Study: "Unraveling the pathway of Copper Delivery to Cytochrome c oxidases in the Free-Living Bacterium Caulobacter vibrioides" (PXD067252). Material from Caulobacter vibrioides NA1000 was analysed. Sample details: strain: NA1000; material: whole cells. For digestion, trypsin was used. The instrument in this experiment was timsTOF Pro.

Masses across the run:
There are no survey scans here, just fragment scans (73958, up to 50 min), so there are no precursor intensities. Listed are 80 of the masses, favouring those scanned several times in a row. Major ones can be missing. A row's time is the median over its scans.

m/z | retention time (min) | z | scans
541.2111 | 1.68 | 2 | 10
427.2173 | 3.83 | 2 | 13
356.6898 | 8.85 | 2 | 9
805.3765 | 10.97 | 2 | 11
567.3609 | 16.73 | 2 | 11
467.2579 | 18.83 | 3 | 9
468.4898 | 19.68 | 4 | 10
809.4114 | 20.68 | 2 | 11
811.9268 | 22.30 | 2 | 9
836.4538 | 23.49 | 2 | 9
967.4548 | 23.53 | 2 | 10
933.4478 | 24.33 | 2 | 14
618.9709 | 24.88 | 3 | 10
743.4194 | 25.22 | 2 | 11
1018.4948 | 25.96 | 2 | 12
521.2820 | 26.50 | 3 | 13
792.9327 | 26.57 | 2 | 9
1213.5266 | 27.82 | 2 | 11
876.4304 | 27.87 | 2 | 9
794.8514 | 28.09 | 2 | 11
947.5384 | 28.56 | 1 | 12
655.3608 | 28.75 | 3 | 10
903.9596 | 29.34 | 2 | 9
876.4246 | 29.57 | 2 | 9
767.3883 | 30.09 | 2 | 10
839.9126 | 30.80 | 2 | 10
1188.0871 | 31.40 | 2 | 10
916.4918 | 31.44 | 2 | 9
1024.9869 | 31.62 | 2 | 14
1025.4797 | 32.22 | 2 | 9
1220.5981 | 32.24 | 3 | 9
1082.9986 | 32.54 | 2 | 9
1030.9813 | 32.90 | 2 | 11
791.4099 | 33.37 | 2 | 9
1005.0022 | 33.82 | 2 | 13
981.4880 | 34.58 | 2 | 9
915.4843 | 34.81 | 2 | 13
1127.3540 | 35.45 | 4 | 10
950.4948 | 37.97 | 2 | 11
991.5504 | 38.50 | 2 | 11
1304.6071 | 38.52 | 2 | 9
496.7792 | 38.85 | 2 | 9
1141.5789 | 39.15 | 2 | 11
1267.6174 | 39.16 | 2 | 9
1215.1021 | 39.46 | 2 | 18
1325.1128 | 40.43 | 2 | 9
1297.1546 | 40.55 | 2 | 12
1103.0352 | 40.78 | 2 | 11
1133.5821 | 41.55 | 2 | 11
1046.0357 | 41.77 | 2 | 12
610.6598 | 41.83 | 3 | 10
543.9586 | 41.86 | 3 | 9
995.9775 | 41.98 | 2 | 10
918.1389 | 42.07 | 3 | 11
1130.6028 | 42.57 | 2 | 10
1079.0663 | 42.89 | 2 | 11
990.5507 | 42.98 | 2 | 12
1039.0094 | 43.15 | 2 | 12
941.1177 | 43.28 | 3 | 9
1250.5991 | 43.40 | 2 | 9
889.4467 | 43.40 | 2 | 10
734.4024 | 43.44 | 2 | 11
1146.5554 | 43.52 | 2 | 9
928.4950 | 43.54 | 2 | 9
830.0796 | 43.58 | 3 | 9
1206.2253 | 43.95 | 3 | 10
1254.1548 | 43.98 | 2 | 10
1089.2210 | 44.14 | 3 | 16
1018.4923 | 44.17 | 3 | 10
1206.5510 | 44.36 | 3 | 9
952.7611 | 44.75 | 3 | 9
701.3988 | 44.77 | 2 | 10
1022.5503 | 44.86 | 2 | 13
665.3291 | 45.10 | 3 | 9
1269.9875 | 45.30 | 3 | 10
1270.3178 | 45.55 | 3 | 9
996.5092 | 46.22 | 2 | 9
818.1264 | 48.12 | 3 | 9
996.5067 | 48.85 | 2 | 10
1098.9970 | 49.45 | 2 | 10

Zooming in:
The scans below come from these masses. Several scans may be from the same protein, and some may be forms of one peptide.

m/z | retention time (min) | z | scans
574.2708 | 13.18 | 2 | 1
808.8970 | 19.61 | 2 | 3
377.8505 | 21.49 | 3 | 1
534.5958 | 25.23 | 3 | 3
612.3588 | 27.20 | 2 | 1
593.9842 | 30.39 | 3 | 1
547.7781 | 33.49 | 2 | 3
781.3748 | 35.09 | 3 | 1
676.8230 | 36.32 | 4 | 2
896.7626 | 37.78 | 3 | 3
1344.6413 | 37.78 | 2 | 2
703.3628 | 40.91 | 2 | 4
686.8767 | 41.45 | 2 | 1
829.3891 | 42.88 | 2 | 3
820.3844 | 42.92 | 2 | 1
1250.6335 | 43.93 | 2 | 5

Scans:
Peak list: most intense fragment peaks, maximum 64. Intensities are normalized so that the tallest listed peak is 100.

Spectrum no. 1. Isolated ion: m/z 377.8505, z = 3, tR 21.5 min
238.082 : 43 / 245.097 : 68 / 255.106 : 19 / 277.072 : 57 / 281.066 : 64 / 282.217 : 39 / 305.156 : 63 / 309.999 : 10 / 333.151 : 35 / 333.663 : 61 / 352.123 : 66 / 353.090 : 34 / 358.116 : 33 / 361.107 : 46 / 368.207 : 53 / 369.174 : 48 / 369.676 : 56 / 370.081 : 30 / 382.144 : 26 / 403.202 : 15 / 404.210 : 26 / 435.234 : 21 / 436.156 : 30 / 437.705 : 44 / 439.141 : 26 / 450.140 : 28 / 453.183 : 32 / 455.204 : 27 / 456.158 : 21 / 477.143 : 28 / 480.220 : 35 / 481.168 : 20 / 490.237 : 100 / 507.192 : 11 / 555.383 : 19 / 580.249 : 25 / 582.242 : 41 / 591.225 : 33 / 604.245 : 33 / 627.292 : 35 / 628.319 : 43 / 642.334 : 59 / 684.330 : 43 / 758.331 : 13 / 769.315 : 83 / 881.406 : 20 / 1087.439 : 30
Matched peaks:
403.202 → y3
490.237 → y4
627.292 → y5
758.331 → y6
Rank 1: M(+15.99)LLMHSNNR
How sure: leaning, 70%
Other contenders: MLLM(+15.99)HSNNR (doubtful, 20%)
Positional isomers that this scan does not fully resolve.

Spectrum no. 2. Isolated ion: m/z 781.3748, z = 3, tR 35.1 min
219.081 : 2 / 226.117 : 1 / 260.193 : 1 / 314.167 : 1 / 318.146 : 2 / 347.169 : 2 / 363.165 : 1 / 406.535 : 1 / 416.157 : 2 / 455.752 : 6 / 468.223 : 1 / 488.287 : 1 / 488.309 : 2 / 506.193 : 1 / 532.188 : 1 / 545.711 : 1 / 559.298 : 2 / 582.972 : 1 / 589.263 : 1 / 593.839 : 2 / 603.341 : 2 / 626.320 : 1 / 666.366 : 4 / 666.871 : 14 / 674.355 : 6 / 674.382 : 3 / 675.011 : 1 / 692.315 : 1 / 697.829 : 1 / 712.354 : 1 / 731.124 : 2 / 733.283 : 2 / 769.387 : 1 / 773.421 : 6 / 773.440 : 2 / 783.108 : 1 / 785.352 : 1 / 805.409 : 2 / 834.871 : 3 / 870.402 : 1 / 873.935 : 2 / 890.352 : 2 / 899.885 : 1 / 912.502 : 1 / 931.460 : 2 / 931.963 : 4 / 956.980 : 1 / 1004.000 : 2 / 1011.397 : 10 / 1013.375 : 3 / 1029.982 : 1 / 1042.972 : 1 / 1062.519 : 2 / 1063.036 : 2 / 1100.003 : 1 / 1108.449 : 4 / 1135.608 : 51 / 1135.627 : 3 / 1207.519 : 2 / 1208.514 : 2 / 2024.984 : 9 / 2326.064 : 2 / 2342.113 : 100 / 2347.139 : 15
Matched peaks:
260.193 → y2
488.309 → y4
603.341 → y5
674.382 → y6
773.440 → y7
455.752 → y8++
1135.608 → y10
666.366 → y12++
805.409 → y14++
873.935 → y15++
931.460 → y16++
2024.984 → y17
1062.519 → y18++
219.081 → b2
318.146 → b3
733.283 → b6
1011.397 → b8
506.193 → b8++
1108.449 → b9
1207.519 → b10
785.352 → b13++
834.871 → b14++
870.402 → b15++
559.298 → y10-H2O++
1004.000 → y17-H2O++
545.711 → b9-H2O++
2342.113 → prec
416.157 → int YDH
1208.514 → b10 M+1
Rank 1: SMVYDHYDPVPQHVADEVIK
How sure: confident, 99%

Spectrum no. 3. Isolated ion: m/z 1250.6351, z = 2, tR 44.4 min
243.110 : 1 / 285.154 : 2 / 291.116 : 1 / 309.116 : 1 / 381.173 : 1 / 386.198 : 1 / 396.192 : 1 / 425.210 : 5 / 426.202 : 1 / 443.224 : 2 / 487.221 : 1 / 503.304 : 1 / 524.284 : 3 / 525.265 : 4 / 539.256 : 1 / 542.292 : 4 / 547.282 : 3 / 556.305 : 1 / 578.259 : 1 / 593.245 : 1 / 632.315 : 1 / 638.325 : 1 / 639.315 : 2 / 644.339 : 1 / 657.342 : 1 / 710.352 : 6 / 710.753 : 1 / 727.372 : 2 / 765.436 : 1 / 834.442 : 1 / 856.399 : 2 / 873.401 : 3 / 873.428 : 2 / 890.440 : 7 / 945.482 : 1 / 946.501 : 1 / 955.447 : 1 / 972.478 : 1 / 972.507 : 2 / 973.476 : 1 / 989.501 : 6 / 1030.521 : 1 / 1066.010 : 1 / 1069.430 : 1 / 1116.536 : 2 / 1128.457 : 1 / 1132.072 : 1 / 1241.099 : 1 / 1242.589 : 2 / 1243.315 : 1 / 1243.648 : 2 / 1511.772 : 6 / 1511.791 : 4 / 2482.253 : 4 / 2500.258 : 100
Matched peaks:
765.436 → y6
1116.536 → y9
1511.772 → y13
243.110 → b3
443.224 → b5
542.292 → b6
727.372 → b8
890.440 → b9
989.501 → b10
425.210 → b5-H2O
426.202 → b5-NH3
524.284 → b6-H2O
525.265 → b6-NH3
638.325 → b7-H2O
639.315 → b7-NH3
710.352 → b8-NH3
873.401 → b9-NH3
972.478 → b10-NH3
2500.258 → prec
285.154 → int VNA
973.476 → b10-NH3 M+1
Rank 1: GNATVVNAYVPLANM(+15.99)FGYVNTLR
How sure: fairly confident, 90%

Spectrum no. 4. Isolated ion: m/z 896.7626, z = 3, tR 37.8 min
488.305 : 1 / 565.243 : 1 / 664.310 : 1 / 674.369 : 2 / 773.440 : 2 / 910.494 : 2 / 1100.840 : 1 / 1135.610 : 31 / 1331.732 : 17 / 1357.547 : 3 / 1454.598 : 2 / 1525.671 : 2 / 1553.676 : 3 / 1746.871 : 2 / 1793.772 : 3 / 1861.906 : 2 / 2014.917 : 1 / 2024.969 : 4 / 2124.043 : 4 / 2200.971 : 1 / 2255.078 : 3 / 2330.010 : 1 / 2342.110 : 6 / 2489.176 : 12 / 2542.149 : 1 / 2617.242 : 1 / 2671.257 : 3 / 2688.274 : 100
Relative to scan 2, the neutral mass is about 346.16 Da heavier. Shared peaks include that scan's y4, y6, y7, y10 and y17. Moved by the same mass: scan 2's b2 to 565.243 (b5 here), b3 to 664.310 (b6 here), b8 to 1357.547 (b11 here), b9 to 1454.598 (b12 here), b10 to 1553.676 (b13 here).
Matched peaks:
488.305 → y4
674.369 → y6
773.440 → y7
910.494 → y8
1135.610 → y10
1331.732 → y12
1746.871 → y15
1861.906 → y16
2024.969 → y17
2124.043 → y18
2255.078 → y19
2342.110 → y20
2489.176 → y21
2617.242 → y22
565.243 → b5
664.310 → b6
1357.547 → b11
1454.598 → b12
1553.676 → b13
2014.917 → b17
2200.971 → b19
2330.010 → b20
2542.149 → b22
1525.671 → a13
2688.274 → prec
Rank 1: AQFSMVYDHYDPVPQHVADEVIK
How sure: confident, 99%

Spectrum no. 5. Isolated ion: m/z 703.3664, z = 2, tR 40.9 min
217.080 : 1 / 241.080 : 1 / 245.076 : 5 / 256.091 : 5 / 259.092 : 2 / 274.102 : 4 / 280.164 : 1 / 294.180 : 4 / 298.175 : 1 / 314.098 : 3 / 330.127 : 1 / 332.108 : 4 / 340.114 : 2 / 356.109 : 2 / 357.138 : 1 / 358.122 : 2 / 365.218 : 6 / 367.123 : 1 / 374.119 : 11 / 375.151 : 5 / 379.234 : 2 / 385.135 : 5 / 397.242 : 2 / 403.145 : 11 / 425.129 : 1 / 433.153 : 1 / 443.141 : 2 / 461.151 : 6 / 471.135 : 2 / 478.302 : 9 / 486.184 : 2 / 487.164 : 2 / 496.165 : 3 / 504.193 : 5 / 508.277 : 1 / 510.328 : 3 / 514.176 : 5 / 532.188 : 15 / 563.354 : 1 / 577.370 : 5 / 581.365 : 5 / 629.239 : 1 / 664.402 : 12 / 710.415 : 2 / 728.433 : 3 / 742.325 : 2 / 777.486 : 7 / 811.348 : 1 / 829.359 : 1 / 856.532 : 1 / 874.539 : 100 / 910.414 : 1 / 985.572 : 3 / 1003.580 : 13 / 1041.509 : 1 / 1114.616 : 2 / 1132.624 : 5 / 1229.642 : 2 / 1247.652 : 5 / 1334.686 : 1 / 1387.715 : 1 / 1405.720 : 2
Matched peaks:
294.180 → y2
365.218 → y3
478.302 → y4
577.370 → y5
664.402 → y6
777.486 → y7
874.539 → y8
1003.580 → y9
1132.624 → y10
1247.652 → y11
1334.686 → y12
274.102 → b3
403.145 → b4
532.188 → b5
629.239 → b6
742.325 → b7
829.359 → b8
1041.509 → b10
856.532 → y8-H2O
985.572 → y9-H2O
1114.616 → y10-H2O
1229.642 → y11-H2O
256.091 → b3-H2O
385.135 → b4-H2O
514.176 → b5-H2O
811.348 → b8-H2O
910.414 → b9-H2O
375.151 → a4
504.193 → a5
1405.720 → prec
217.080 → int DE-CO
241.080 → int EE-H2O
245.076 → int DE
259.092 → int EE
280.164 → int PLS-H2O
298.175 → int PLS
314.098 → int SDE-H2O
332.108 → int SDE
356.109 → int DEE-H2O
374.119 → int DEE
397.242 → int PLSV
461.151 → int SDEE
510.328 → int PLSVL
581.365 → int PLSVLA
Rank 1: ASDEEPLSVLAFK
How sure: confident, 99%

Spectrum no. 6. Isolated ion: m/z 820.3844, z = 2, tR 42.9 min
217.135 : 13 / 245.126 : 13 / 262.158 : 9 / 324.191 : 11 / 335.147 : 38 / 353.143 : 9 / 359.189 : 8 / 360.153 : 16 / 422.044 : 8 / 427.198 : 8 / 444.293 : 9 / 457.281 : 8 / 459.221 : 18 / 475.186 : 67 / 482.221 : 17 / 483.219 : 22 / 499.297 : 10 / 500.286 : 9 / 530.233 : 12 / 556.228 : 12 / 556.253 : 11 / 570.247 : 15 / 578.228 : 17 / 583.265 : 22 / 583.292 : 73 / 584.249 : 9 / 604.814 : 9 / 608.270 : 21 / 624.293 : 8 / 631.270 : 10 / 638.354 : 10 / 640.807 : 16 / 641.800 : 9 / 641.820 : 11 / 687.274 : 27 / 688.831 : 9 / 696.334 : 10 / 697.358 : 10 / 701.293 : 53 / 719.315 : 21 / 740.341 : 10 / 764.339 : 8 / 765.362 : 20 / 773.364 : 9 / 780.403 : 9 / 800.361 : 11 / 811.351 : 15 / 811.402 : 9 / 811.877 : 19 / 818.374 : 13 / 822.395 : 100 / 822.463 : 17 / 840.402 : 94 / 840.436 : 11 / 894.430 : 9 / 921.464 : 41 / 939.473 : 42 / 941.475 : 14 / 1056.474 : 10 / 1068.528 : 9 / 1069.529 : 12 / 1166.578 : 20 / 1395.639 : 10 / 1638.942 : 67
Matched peaks:
335.147 → y2
482.221 → y3
583.265 → y4
765.362 → y6
822.395 → y7
921.464 → y8
1068.528 → y9
583.292 → y10++
640.807 → y11++
1395.639 → y12
360.153 → b3
475.186 → b4
719.315 → b6
818.374 → b7
701.293 → b6-H2O
800.361 → b7-H2O
217.135 → a2
811.877 → prec-NH3++
245.126 → int PF
459.221 → int DPFV
1069.529 → y9 M+1
Rank 1: IMDDPFVGS(-18.01)LTFC(+57.02)R
How sure: fairly confident, 85%

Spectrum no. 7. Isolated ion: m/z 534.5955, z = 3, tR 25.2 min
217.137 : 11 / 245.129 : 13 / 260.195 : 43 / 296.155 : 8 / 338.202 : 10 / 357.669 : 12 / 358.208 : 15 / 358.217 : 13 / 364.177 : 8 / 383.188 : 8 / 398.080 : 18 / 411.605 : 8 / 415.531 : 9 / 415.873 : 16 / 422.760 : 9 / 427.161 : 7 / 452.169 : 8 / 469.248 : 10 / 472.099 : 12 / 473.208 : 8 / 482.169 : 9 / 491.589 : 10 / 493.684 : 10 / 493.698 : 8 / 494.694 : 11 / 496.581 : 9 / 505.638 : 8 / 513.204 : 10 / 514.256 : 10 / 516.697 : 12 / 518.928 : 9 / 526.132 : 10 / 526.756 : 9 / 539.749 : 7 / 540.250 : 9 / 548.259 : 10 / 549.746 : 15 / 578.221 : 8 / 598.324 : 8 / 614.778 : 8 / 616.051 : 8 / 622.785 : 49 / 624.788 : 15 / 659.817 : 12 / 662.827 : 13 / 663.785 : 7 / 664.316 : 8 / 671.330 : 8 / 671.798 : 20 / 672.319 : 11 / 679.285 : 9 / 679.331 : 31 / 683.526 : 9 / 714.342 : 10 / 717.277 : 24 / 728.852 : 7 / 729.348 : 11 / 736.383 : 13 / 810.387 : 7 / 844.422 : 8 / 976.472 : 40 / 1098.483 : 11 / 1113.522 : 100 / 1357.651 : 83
Matched peaks:
260.195 → y2
976.472 → y8
1113.522 → y9
622.785 → y10++
1357.651 → y11
679.331 → y11++
245.129 → b2
358.217 → b3
671.798 → b11++
548.259 → y9-H2O++
217.137 → a2
473.208 → int SNN(+0.98)R
Rank 1: MLLMHSNN(+0.98)REDIK
How sure: tentative, 45%
Other contenders: MLLMHSN(+0.98)NREDIK (doubtful, 20%)
Positional isomers that this scan does not fully resolve.

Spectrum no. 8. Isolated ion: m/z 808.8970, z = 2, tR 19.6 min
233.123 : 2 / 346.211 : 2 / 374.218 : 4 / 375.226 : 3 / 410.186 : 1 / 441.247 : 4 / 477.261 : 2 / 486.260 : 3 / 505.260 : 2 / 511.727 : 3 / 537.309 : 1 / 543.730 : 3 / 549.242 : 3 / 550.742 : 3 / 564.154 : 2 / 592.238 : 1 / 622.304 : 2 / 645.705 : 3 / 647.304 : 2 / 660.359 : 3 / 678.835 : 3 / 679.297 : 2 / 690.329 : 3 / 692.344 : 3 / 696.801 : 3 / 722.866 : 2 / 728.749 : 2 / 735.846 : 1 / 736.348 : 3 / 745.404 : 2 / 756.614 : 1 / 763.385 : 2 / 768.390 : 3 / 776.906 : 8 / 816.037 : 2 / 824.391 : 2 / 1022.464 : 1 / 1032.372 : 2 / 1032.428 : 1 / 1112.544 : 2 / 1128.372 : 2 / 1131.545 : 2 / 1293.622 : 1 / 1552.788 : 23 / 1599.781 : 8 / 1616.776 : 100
Matched peaks:
375.226 → y3
660.359 → y5
1112.544 → y9
622.304 → y10++
678.835 → y11++
374.218 → b3
505.260 → b4
679.297 → b11++
735.846 → b12++
486.260 → y4-H2O
346.211 → a3
Rank 1: M(+15.99)LLMHSNNREDIK
How sure: fairly confident, 90%

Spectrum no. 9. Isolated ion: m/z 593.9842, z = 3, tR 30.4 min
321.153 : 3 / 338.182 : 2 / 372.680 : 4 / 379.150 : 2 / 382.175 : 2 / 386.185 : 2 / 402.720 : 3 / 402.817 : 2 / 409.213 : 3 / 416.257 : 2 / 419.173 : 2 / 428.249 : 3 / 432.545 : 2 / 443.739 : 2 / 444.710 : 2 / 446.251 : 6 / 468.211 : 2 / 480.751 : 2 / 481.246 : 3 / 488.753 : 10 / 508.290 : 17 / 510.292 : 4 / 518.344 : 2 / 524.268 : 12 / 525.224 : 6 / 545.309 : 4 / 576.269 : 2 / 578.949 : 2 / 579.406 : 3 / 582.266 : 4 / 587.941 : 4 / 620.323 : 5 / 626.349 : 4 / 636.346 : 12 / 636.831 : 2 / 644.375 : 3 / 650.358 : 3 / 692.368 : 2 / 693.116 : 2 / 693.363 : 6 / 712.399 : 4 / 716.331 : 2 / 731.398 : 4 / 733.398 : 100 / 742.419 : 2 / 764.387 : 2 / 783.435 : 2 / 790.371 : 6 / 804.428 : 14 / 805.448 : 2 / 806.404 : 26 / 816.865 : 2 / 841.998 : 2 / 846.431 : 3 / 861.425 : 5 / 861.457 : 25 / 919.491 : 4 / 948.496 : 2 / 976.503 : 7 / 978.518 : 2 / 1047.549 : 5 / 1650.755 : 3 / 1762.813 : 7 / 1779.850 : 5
Matched peaks:
338.182 → y2
409.213 → y3
508.290 → y4
636.346 → y5
733.398 → y6
804.428 → y7
402.720 → y7++
861.457 → y8
692.368 → b6
806.404 → b7
919.491 → b8
976.503 → b9
488.753 → b9++
1047.549 → b10
524.268 → b10++
636.831 → b12++
321.153 → y2-NH3
428.249 → int KVEA
Rank 1: TYKVEANIGAPQVAYR
How sure: confident, 99%

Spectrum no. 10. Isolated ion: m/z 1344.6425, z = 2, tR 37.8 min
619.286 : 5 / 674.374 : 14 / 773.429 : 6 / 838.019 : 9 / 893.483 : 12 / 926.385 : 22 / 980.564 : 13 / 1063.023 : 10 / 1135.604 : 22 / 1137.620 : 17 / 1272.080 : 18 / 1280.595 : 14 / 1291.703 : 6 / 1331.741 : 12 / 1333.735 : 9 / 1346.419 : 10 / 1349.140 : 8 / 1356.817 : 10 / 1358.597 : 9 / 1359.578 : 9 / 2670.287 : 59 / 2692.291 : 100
Same neutral mass as scan 4, in a different charge state and at about the same time. Recurring here: scan 4's y6, y7, y10 and y12.
Matched peaks:
674.374 → y6
773.429 → y7
1135.604 → y10
1331.741 → y12
893.483 → y8-NH3
Rank 1: AQFSMVYDHYDPVPQHVADEVIK
How sure: tentative, 60%

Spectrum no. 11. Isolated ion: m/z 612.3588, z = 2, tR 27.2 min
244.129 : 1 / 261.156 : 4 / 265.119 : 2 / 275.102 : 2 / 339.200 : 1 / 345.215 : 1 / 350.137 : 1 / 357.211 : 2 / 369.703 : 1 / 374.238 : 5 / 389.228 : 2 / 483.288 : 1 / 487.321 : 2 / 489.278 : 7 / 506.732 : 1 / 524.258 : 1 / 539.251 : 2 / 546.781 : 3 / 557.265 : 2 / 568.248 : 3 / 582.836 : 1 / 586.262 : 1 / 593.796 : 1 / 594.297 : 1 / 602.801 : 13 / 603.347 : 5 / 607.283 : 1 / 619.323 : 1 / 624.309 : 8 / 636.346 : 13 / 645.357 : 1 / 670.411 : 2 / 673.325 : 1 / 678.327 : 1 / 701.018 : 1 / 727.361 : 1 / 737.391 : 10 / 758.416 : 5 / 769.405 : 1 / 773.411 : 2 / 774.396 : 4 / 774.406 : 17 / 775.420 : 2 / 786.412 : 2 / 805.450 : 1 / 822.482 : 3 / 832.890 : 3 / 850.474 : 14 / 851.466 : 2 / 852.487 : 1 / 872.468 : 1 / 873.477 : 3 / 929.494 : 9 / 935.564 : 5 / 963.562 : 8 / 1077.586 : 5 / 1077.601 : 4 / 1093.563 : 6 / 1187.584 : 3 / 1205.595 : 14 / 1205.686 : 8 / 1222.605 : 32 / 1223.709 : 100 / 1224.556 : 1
Matched peaks:
261.156 → y2
374.238 → y3
487.321 → y4
624.309 → b6
737.391 → b7
850.474 → b8
963.562 → b9
1077.601 → b10
244.129 → y2-NH3
357.211 → y3-NH3
607.283 → b6-NH3
822.482 → a8
935.564 → a9
603.347 → prec-H2O++
1223.709 → prec
Rank 1: RPAPSDLILNK
How sure: confident, 99%
Apparently also in the isolation window: EYGVHFTVNR (2+), giving y4 489.278, b5 586.262, y5 636.346, y7 872.468, y8 929.494

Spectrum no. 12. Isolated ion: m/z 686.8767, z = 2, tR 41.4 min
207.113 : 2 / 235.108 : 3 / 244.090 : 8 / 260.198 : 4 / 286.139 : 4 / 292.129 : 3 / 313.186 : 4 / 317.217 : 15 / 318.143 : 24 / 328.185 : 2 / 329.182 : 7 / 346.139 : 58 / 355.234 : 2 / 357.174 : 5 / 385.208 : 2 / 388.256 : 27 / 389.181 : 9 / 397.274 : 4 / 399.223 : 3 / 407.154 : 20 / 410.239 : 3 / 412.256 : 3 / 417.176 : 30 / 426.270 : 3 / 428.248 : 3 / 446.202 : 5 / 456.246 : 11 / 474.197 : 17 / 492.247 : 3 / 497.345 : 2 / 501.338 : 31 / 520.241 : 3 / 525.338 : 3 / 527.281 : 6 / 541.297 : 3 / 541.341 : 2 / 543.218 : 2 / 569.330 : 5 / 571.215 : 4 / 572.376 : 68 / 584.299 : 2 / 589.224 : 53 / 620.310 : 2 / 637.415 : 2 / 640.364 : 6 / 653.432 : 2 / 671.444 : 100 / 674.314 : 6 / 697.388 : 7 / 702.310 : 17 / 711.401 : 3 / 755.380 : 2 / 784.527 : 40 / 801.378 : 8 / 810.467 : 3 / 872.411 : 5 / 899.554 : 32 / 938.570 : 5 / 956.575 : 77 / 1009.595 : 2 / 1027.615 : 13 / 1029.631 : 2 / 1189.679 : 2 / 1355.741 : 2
Matched peaks:
260.198 → y2
317.217 → y3
388.256 → y4
501.338 → y5
572.376 → y6
671.444 → y7
784.527 → y8
899.554 → y9
956.575 → y10
1027.615 → y11
346.139 → b3
417.176 → b4
474.197 → b5
589.224 → b6
702.310 → b7
801.378 → b8
872.411 → b9
938.570 → y10-H2O
1009.595 → y11-H2O
571.215 → b6-H2O
318.143 → a3
389.181 → a4
446.202 → a5
674.314 → a7
207.113 → int AY-CO
235.108 → int AY
244.090 → int AGD
286.139 → int GDI
292.129 → int YAG
313.186 → int ALAG
328.185 → int DIV
355.234 → int VALA
357.174 → int AGDI
385.208 → int GDIV
399.223 → int DIVA
407.154 → int YAGD
Rank 1: (-18.01)-EAYAGDIVALAGLK
How sure: leaning, 75%

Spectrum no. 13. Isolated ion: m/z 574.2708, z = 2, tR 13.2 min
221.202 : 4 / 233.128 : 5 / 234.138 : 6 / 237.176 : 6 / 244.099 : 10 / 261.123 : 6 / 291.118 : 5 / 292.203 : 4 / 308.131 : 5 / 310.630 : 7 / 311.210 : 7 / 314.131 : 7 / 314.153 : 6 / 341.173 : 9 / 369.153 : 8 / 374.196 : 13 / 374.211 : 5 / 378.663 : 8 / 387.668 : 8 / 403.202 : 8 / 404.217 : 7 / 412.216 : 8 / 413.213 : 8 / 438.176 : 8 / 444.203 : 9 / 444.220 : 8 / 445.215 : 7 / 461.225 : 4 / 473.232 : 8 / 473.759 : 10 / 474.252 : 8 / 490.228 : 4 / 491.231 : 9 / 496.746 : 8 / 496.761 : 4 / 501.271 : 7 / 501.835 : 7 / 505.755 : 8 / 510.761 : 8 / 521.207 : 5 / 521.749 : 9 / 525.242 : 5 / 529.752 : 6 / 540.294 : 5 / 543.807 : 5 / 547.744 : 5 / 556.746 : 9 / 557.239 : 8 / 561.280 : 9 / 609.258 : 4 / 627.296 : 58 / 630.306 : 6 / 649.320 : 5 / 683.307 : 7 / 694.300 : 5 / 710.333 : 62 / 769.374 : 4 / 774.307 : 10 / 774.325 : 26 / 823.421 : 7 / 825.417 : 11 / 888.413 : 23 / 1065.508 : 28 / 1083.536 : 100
Relative to scan 8, this peptide measures about 469.25 Da lighter. Recurring here: that scan's b3. Moved by the same mass, divided by the ion's charge: that scan's y10++ to 387.668 (y6++ here), y11++ to 444.203 (y7++ here).
Matched peaks:
403.202 → y3
490.228 → y4
627.296 → y5
314.153 → y5++
774.325 → y6
387.668 → y6++
444.203 → y7++
261.123 → b2
374.211 → b3
710.333 → y6-CH4SO
378.663 → y6-H2O++
233.128 → a2
Rank 1: M(+15.99)LLM(+15.99)HSNNR
How sure: confident, 99%

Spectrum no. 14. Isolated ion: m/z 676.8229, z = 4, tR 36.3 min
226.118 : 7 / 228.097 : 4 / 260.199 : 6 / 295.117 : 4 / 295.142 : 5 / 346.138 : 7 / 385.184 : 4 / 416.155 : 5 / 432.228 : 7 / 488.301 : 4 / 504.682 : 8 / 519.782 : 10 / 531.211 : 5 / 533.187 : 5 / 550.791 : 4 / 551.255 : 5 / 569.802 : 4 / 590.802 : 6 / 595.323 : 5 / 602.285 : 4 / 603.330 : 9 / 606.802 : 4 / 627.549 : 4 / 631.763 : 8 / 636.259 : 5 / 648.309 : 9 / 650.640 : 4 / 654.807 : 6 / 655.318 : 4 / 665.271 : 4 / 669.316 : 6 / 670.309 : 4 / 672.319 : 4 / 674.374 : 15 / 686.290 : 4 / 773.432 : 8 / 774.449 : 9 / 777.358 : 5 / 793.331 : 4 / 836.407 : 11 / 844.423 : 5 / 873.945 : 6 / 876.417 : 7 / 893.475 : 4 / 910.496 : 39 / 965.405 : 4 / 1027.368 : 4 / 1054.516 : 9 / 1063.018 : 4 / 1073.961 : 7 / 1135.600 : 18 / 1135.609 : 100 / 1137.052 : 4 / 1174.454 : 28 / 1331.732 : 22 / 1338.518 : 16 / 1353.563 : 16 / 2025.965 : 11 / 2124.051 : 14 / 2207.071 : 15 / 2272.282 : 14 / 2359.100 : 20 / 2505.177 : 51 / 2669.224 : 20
Compared with scan 4, this peptide measures about 16.00 Da heavier. The peaks in common include that scan's y4, y6, y7, y8, y10, y12 and y18. Shifted by that mass: scan 4's y21 to 2505.177.
Matched peaks:
260.199 → y2
488.301 → y4
603.330 → y5
674.374 → y6
773.432 → y7
910.496 → y8
519.782 → y9++
1135.609 → y10
1331.732 → y12
873.945 → y15++
2124.051 → y18
2505.177 → y21
893.475 → y8-NH3
2207.071 → y19-CH4SO
672.319 → prec-H2O++++
226.118 → int PQ
416.155 → int YDH
648.309 → int PQHVAD
Rank 1: AQFSM(+15.99)VYDHYDPVPQHVADEVIK
How sure: confident, 99%

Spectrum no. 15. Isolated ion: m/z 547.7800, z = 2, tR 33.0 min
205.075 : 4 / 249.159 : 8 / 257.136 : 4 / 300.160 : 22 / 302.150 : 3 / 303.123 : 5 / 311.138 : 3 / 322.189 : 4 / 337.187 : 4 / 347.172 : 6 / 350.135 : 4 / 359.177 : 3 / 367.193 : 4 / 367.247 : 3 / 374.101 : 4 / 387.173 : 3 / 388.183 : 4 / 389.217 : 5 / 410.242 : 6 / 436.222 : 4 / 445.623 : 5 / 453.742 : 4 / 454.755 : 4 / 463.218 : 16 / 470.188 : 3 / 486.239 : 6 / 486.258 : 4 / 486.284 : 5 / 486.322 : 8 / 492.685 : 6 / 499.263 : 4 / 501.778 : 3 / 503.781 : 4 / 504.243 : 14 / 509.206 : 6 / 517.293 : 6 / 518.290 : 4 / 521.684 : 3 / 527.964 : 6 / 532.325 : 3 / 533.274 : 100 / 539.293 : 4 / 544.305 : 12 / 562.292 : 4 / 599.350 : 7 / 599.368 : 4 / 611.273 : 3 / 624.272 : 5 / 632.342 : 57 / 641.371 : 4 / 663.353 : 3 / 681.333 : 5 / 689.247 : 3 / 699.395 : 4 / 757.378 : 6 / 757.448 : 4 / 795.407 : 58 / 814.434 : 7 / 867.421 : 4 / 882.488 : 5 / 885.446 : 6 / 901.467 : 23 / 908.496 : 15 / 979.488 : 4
Matched peaks:
436.222 → y4
533.274 → y5
632.342 → y6
795.407 → y7
908.496 → y8
454.755 → y8++
300.160 → b3
463.218 → b4
562.292 → b5
347.172 → y3-H2O
387.173 → int PASM
Rank 1: DALYVPASMK
How sure: confident, 99%

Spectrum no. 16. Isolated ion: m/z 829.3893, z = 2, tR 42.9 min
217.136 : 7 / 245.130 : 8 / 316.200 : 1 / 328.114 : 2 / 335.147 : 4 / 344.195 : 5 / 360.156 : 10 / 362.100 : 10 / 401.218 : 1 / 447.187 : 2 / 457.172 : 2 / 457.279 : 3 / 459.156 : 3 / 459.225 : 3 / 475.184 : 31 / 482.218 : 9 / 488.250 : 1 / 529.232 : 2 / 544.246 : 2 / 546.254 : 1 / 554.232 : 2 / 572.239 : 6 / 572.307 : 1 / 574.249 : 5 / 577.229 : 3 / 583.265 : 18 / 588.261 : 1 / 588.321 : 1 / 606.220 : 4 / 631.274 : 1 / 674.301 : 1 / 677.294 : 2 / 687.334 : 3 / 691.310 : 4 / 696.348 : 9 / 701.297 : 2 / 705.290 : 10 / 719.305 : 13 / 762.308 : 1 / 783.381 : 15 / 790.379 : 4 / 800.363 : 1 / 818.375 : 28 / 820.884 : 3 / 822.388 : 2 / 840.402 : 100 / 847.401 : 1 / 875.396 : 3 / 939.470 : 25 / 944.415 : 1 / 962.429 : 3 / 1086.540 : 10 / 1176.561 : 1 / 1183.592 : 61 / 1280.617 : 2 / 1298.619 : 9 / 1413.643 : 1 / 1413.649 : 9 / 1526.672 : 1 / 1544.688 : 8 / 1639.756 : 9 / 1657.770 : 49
Relative to scan 6, this peptide measures about 18.01 Da heavier. Recurring here: that scan's b3, b4, b6, b7, y2, y3 and y4. Shifted by that mass: that scan's y6 to 783.381, y7 to 840.402, y8 to 939.470, y9 to 1086.540, y12 to 1413.649.
Matched peaks:
335.147 → y2
482.218 → y3
583.265 → y4
696.348 → y5
783.381 → y6
840.402 → y7
939.470 → y8
1086.540 → y9
1183.592 → y10
1298.619 → y11
1413.649 → y12
1544.688 → y13
245.130 → b2
360.156 → b3
475.184 → b4
572.239 → b5
719.305 → b6
818.375 → b7
875.396 → b8
962.429 → b9
1176.561 → b11
822.388 → y7-H2O
1280.617 → y11-H2O
1526.672 → y13-H2O
457.172 → b4-H2O
554.232 → b5-H2O
701.297 → b6-H2O
800.363 → b7-H2O
944.415 → b9-H2O
217.136 → a2
447.187 → a4
544.246 → a5
691.310 → a6
790.379 → a7
847.401 → a8
1657.770 → prec
328.114 → int DDP
344.195 → int PFV
362.100 → int MDD
401.218 → int PFVG
459.156 → int MDDP
459.225 → int DPFV
488.250 → int PFVGS
Rank 1: IMDDPFVGSLTFC(+57.02)R
How sure: confident, 99%

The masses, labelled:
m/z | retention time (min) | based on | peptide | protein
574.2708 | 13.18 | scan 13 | M(+15.99)LLM(+15.99)HSNNR | fusA
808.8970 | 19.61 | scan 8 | M(+15.99)LLMHSNNREDIK | fusA
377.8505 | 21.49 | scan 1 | M(+15.99)LLMHSNNR (site uncertain) | fusA
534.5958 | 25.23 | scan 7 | MLLMHSNN(+0.98)REDIK (only a guess) | fusA, if the peptide is right
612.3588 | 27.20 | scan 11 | RPAPSDLILNK | corC
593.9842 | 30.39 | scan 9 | TYKVEANIGAPQVAYR | fusA
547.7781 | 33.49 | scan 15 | DALYVPASMK | corC
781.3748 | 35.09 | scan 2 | SMVYDHYDPVPQHVADEVIK | fusA
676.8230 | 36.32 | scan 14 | AQFSM(+15.99)VYDHYDPVPQHVADEVIK | fusA
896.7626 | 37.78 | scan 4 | AQFSMVYDHYDPVPQHVADEVIK | fusA
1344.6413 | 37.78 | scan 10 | AQFSMVYDHYDPVPQHVADEVIK (uncertain) | fusA, if the peptide is right
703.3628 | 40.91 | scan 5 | ASDEEPLSVLAFK | fusA
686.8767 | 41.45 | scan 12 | (-18.01)-EAYAGDIVALAGLK (uncertain) | fusA, if the peptide is right
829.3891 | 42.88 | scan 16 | IMDDPFVGSLTFC(+57.02)R | fusA
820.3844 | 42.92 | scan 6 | IMDDPFVGS(-18.01)LTFC(+57.02)R | fusA
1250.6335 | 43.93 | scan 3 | GNATVVNAYVPLANM(+15.99)FGYVNTLR | fusA

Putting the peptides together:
- Scans 1, 2, 3, 4, 5, 6, 8, 9, 13, 14 and 16: 8 peptides of Elongation factor G (fusA, B8H414). These scans cover residues 303-329, 355-367, 469-484, 638-660 and 667-689 of its 692 residues. Scans 7, 10 and 12 may belong here too.
- Scans 11 and 15: 2 peptides of Magnesium and cobalt efflux protein CorC (corC, A0A0H3C4D4). These scans cover residues 129-139 and 143-152 of its 308 residues.